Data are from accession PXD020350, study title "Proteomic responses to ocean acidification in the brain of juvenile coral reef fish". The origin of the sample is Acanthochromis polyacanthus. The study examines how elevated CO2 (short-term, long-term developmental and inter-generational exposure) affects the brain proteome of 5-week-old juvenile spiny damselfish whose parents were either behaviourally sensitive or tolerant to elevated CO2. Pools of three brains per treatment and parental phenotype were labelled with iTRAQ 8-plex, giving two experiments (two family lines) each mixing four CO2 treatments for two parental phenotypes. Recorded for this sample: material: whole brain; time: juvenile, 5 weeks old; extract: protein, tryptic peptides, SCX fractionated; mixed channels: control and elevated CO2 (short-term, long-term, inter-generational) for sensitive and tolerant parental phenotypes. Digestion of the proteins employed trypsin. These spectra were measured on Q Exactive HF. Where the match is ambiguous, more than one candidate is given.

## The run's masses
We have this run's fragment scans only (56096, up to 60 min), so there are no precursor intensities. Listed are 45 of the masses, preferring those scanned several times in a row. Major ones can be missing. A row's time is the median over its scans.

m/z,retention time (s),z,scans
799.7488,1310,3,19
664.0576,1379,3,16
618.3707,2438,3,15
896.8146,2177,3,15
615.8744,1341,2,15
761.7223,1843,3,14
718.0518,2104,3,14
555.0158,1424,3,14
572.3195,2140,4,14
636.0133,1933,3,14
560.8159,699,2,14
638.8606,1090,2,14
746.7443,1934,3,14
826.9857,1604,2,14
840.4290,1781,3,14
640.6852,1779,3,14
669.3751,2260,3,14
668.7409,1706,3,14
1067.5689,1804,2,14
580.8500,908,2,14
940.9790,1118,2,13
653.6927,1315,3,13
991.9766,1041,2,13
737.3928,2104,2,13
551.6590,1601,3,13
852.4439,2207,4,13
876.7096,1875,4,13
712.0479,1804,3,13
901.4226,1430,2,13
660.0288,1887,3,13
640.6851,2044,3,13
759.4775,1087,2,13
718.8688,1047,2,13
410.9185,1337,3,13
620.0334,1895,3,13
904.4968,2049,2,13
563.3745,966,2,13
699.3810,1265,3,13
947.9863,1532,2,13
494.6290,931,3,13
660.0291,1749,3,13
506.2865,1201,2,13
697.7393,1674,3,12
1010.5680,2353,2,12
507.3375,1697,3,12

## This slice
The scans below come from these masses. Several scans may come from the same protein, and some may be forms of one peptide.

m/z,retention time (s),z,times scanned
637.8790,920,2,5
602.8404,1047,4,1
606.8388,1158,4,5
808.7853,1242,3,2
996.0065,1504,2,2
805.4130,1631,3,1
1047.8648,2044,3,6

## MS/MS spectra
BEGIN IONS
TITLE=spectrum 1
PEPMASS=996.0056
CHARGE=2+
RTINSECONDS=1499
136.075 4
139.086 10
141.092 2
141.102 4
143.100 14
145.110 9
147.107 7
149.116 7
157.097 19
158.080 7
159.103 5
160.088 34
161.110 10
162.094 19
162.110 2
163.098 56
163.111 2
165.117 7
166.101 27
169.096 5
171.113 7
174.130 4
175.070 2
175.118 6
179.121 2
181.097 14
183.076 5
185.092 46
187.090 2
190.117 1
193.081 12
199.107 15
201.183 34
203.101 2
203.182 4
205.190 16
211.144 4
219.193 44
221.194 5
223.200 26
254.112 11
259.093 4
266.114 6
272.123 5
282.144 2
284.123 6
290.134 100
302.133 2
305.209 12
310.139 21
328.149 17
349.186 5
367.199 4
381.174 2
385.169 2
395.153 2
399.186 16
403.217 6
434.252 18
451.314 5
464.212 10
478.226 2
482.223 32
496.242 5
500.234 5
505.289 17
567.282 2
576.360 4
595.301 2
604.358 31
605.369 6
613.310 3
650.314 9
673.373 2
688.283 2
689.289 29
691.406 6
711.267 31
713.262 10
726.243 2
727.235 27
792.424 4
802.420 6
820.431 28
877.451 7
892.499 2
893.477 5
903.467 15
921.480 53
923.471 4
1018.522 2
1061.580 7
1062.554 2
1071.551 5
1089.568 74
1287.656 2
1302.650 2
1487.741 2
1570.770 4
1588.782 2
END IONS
Ions assigned: 193.081 -> y2 +SS | 290.134 -> y3 +P | 403.217 -> y4 +L | 434.252 -> b1 +(+304.21)-E | 505.289 -> b2 +A | 604.358 -> b3 +V | 820.431 -> b5 +SE | 921.480 -> b6 +T | 1018.522 -> b7 +P | 1089.568 -> b8 +A | 1287.656 -> b10 +PT | 1487.741 -> b12 +EA | 1588.782 -> b13 +T | 175.070 -> y2-H2O | 272.123 -> y3-H2O | 673.373 -> b4-H2O | 802.420 -> b5-H2O | 903.467 -> b6-H2O | 1071.551 -> b8-H2O | 1570.770 -> b13-H2O | 576.360 -> a3 | 1061.580 -> a8 | 284.123 -> internal TEA-H2O | 302.133 -> internal TEA | 310.139 -> internal ETP-H2O | 328.149 -> internal ETP | 399.186 -> internal ETPA | 500.234 -> internal PTEAT | 305.209 -> intact tag
Interpretation: (+304.21)-EAVSETPAPTEATLPSS (confidence 99%)
Source protein: Golgi reassembly stacking protein 2 (A0A3Q1FHU9)

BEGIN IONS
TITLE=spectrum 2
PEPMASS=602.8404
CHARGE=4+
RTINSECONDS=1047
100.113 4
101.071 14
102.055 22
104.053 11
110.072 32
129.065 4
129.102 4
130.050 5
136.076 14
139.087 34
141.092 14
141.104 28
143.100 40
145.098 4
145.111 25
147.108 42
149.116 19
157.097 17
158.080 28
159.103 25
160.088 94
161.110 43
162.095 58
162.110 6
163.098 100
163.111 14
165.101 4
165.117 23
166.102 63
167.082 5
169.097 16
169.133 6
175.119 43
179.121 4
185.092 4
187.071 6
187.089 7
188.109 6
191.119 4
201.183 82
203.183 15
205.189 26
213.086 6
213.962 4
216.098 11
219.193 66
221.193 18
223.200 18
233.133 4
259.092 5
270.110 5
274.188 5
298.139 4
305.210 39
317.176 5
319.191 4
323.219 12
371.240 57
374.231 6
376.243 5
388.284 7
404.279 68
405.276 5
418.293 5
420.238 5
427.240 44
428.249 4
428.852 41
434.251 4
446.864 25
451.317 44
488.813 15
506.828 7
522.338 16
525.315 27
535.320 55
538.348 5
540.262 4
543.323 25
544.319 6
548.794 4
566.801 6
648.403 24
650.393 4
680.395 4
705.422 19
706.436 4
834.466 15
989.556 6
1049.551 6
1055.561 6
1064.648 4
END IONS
Ions assigned: 175.119 -> y1 +R | 543.323 -> y5 | 680.395 -> y10²⁺ | 404.279 -> b1 +(+304.21)-V | 535.320 -> b2 +M | 648.403 -> b3 +L | 705.422 -> b4 +G | 834.466 -> b5 +E | 1049.551 -> b7 +TN | 371.240 -> y3-H2O | 525.315 -> y5-H2O | 102.055 -> immonium E | 104.053 -> immonium M | 305.210 -> intact tag
Interpretation: (+304.21)-VMLGETNPAESK(+304.21)PGTIR (confidence 99%)
Source protein: Nucleoside diphosphate kinase (A0A3Q1GBI6)

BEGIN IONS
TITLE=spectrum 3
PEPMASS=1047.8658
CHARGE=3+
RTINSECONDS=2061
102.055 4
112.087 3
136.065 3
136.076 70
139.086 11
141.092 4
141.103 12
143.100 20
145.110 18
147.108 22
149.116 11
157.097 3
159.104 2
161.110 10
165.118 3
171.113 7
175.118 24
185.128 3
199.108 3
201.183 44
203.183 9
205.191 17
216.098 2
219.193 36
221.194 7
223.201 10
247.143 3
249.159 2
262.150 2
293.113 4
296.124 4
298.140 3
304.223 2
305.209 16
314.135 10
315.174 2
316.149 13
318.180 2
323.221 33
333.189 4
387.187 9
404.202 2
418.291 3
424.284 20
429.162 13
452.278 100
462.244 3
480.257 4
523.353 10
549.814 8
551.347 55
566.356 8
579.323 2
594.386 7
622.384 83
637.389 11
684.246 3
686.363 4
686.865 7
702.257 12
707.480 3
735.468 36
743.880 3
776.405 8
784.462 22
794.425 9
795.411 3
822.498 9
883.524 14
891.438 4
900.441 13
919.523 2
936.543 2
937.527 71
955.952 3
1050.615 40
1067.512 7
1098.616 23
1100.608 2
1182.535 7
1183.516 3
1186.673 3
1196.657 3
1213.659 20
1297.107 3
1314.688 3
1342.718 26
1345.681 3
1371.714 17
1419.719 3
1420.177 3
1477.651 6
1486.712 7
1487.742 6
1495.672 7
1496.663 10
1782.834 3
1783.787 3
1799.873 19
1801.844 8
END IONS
Ions assigned: -
Interpretation: no confident match

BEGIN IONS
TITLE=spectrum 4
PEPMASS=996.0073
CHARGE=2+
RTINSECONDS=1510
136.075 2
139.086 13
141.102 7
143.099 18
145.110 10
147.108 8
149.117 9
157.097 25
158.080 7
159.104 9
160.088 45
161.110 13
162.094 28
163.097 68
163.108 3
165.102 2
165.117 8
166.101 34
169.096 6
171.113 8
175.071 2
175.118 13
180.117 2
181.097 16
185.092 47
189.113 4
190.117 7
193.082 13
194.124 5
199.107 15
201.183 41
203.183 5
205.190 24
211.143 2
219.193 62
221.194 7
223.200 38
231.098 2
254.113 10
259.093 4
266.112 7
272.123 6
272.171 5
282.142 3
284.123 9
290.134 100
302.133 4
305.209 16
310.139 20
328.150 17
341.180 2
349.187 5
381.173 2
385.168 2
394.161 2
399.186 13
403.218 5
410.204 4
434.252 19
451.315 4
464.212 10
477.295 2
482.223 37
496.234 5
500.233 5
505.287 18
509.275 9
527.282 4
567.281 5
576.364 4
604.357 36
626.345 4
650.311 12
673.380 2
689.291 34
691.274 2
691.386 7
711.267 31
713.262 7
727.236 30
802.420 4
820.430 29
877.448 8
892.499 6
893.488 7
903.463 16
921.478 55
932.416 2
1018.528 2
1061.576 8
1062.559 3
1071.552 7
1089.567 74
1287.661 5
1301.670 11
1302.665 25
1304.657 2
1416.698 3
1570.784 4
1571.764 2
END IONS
The same precursor as scan 1 and at about the same time. The peaks in common include that scan's b5, b6, b7, b8, b10, y2, y3 and y4.
Ions assigned: 193.082 -> y2 +SS | 290.134 -> y3 +P | 403.218 -> y4 +L | 434.252 -> b1 +(+304.21)-E | 505.287 -> b2 +A | 604.357 -> b3 +V | 691.386 -> b4 +S | 820.430 -> b5 +E | 921.478 -> b6 +T | 1018.528 -> b7 +P | 1089.567 -> b8 +A | 1287.661 -> b10 +PT | 1416.698 -> b11 +E | 175.071 -> y2-H2O | 272.123 -> y3-H2O | 673.380 -> b4-H2O | 802.420 -> b5-H2O | 903.463 -> b6-H2O | 1071.552 -> b8-H2O | 1570.784 -> b13-H2O | 477.295 -> a2 | 576.364 -> a3 | 893.488 -> a6 | 1061.576 -> a8 | 284.123 -> internal TEA-H2O | 302.133 -> internal TEA | 310.139 -> internal ETP-H2O | 328.150 -> internal ETP | 399.186 -> internal ETPA | 496.234 -> internal PAPTE | 500.233 -> internal PTEAT | 305.209 -> intact tag
Interpretation: (+304.21)-EAVSETPAPTEATLPSS (confidence 99%)
Source protein: Golgi reassembly stacking protein 2 (A0A3Q1FHU9)

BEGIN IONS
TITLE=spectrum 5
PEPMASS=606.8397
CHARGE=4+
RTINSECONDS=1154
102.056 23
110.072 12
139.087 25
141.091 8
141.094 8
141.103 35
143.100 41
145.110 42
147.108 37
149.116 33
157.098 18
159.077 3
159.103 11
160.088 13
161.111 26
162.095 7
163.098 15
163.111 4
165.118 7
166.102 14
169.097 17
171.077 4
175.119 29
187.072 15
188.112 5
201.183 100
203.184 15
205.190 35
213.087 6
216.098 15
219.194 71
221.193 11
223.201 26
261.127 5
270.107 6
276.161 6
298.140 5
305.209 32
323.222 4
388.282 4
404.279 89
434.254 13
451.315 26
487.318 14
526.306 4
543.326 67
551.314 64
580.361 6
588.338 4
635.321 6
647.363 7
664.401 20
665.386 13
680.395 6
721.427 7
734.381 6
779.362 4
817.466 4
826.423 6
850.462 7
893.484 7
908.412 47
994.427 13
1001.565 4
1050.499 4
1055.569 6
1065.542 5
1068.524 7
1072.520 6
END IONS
Compared with scan 2, the neutral mass is about 16.00 Da heavier. Recurring here: scan 2's b1, y1, y5 and y10²⁺. Shifted by that mass: that scan's b2 to 551.314, b3 to 664.401, b4 to 721.427, b5 to 850.462, b7 to 1065.542.
Ions assigned: 175.119 -> y1 +R | 543.326 -> y5 | 680.395 -> y10²⁺ | 404.279 -> b1 +(+304.21)-V | 551.314 -> b2 +M(+15.99) | 664.401 -> b3 +L | 721.427 -> b4 +G | 850.462 -> b5 +E | 1065.542 -> b7 +TN | 526.306 -> y5-NH3 | 487.318 -> b2-CH4SO | 298.140 -> internal PAE | 817.466 -> internal PAESK(+304.21) | 102.056 -> immonium E | 305.209 -> intact tag
Interpretation: (+304.21)-VM(+15.99)LGETNPAESK(+304.21)PGTIR (confidence 99%)
Source protein: Nucleoside diphosphate kinase (A0A3Q1GBI6)

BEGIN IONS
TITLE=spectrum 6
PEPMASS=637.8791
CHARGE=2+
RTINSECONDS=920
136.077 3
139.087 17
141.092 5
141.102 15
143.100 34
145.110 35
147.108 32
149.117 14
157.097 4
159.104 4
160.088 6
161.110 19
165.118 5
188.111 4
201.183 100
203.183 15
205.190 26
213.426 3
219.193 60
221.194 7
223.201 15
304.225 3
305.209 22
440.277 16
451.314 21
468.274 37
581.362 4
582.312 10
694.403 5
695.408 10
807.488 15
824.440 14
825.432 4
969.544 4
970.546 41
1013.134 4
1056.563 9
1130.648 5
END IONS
Ions assigned: -
Interpretation: none found

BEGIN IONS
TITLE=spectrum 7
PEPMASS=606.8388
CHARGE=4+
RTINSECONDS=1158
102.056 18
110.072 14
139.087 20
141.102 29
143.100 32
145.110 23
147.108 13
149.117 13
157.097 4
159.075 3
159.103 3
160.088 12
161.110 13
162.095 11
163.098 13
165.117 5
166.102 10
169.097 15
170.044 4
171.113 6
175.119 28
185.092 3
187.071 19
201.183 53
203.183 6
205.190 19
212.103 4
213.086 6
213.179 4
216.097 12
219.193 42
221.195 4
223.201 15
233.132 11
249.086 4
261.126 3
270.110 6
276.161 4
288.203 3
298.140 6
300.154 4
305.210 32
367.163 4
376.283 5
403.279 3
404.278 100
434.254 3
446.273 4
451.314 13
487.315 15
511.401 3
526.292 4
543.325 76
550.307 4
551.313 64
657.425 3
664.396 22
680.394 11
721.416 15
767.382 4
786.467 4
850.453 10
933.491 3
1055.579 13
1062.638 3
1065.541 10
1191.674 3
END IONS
Same precursor as scan 5 and at about the same time. Shared peaks include scan 5's b2, b3, b4, b5, b7, y1, y5 and y10²⁺.
Ions assigned: 175.119 -> y1 +R | 288.203 -> y2 +I | 446.273 -> y4 +GT | 543.325 -> y5 +P | 1062.638 -> y7 +SK(+304.21) | 1191.674 -> y8 +E | 680.394 -> y10²⁺ +PA | 404.278 -> b1 +(+304.21)-V | 551.313 -> b2 +M(+15.99) | 664.396 -> b3 +L | 721.416 -> b4 +G | 850.453 -> b5 +E | 1065.541 -> b7 +TN | 526.292 -> y5-NH3 | 487.315 -> b2-CH4SO | 933.491 -> b6-H2O | 376.283 -> a1 | 298.140 -> internal PAE | 300.154 -> internal LGE | 102.056 -> immonium E | 305.210 -> intact tag
Interpretation: (+304.21)-VM(+15.99)LGETNPAESK(+304.21)PGTIR (confidence 99%)
Source protein: Nucleoside diphosphate kinase (A0A3Q1GBI6)

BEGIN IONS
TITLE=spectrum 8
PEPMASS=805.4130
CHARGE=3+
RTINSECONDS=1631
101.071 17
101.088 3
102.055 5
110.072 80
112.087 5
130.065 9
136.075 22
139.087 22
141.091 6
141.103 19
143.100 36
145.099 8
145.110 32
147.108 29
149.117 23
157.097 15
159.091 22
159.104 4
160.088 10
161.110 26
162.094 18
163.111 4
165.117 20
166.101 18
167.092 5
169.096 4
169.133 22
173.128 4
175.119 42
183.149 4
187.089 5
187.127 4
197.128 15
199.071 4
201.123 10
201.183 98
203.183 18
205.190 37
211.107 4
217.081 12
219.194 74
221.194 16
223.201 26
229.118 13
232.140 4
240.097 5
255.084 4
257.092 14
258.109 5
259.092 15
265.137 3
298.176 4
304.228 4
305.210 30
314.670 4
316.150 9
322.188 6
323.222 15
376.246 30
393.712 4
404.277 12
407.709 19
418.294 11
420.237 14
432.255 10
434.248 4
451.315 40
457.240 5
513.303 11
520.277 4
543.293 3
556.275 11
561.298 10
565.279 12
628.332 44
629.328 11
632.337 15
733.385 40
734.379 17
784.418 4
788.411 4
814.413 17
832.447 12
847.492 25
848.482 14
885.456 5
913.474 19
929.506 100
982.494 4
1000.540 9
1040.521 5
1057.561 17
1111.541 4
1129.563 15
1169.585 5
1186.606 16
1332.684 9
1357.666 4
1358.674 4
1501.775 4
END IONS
Ions assigned: 175.119 -> y1 +R | 232.140 -> y2 +G | 432.255 -> y4 +TV | 561.298 -> y5 +E | 632.337 -> y6 +A | 733.385 -> y7 +T | 832.447 -> y8 +V | 929.506 -> y9 +P | 1057.561 -> y10 +Q | 1186.606 -> y11 +E | 1501.775 -> y14 +SEV | 376.246 -> b1 +(+304.21)-A | 513.303 -> b2 +H | 628.332 -> b3 +D | 314.670 -> b3²⁺ | 814.413 -> b4 +W | 407.709 -> b4²⁺ | 913.474 -> b5 +V | 457.240 -> b5²⁺ | 1129.563 -> b7 +SE | 565.279 -> b7²⁺ | 1357.666 -> b9 +VE | 543.293 -> y5-H2O | 1040.521 -> y10-NH3 | 520.277 -> y10-H2O²⁺ | 1169.585 -> y11-NH3 | 885.456 -> y16-NH3²⁺ | 982.494 -> b6-H2O | 1111.541 -> b7-H2O | 556.275 -> b7-H2O²⁺ | 298.176 -> internal PVT | 316.150 -> internal VSE | 101.071 -> immonium Q | 102.055 -> immonium E | 110.072 -> immonium H | 112.087 -> immonium R-NH3 | 159.091 -> immonium W | 305.210 -> intact tag | 1358.674 -> b9 isotope
Interpretation: (+304.21)-AHDWVSEVEQPVTAETVGR (confidence 99%)
Source protein: Family with sequence similarity 114 member A1 (A0A3Q1GC77)

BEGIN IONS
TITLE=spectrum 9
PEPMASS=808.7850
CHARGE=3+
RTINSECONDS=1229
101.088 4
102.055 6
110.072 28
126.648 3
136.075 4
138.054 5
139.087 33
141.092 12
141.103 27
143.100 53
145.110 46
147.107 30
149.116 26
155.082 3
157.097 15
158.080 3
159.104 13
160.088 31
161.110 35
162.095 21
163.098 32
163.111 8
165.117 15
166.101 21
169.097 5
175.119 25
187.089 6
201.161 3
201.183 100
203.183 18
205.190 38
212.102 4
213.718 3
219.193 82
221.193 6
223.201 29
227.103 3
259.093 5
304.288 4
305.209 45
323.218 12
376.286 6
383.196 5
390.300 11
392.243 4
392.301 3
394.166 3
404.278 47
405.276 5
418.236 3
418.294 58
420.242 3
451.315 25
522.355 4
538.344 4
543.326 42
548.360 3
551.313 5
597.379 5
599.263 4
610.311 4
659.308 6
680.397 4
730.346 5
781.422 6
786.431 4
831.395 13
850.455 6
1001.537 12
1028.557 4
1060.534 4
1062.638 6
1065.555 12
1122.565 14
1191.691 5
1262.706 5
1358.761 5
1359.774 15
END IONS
The same neutral mass as scan 5, at another charge. Recurring here: scan 5's b1, b2, b5, b7, y1, y5 and y10²⁺.
Ions assigned: 175.119 -> y1 +R | 543.326 -> y5 | 1062.638 -> y7 +SK(+304.21) | 1191.691 -> y8 +E | 1262.706 -> y9 +A | 1359.774 -> y10 +P | 680.397 -> y10²⁺ | 404.278 -> b1 +(+304.21)-V | 551.313 -> b2 +M(+15.99) | 850.455 -> b5 +LGE | 1065.555 -> b7 +TN | 1060.534 -> b15-NH3²⁺ | 376.286 -> a1 | 102.055 -> immonium E | 305.209 -> intact tag
Interpretation: (+304.21)-VM(+15.99)LGETNPAESK(+304.21)PGTIR (confidence 90%)
Source protein: Nucleoside diphosphate kinase (A0A3Q1GBI6)

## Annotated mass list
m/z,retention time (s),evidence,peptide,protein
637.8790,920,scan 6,unknown,-
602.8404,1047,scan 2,(+304.21)-VMLGETNPAESK(+304.21)PGTIR,Nucleoside diphosphate kinase (A0A3Q1GBI6)
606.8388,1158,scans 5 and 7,(+304.21)-VM(+15.99)LGETNPAESK(+304.21)PGTIR,Nucleoside diphosphate kinase (A0A3Q1GBI6)
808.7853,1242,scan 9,(+304.21)-VM(+15.99)LGETNPAESK(+304.21)PGTIR,Nucleoside diphosphate kinase (A0A3Q1GBI6)
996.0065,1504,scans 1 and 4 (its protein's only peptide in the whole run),(+304.21)-EAVSETPAPTEATLPSS,Golgi reassembly stacking protein 2 (A0A3Q1FHU9) (rests on one peptide)
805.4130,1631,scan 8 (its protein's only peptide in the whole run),(+304.21)-AHDWVSEVEQPVTAETVGR,Family with sequence similarity 114 member A1 (A0A3Q1GC77) (rests on one peptide)
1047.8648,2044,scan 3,unknown,-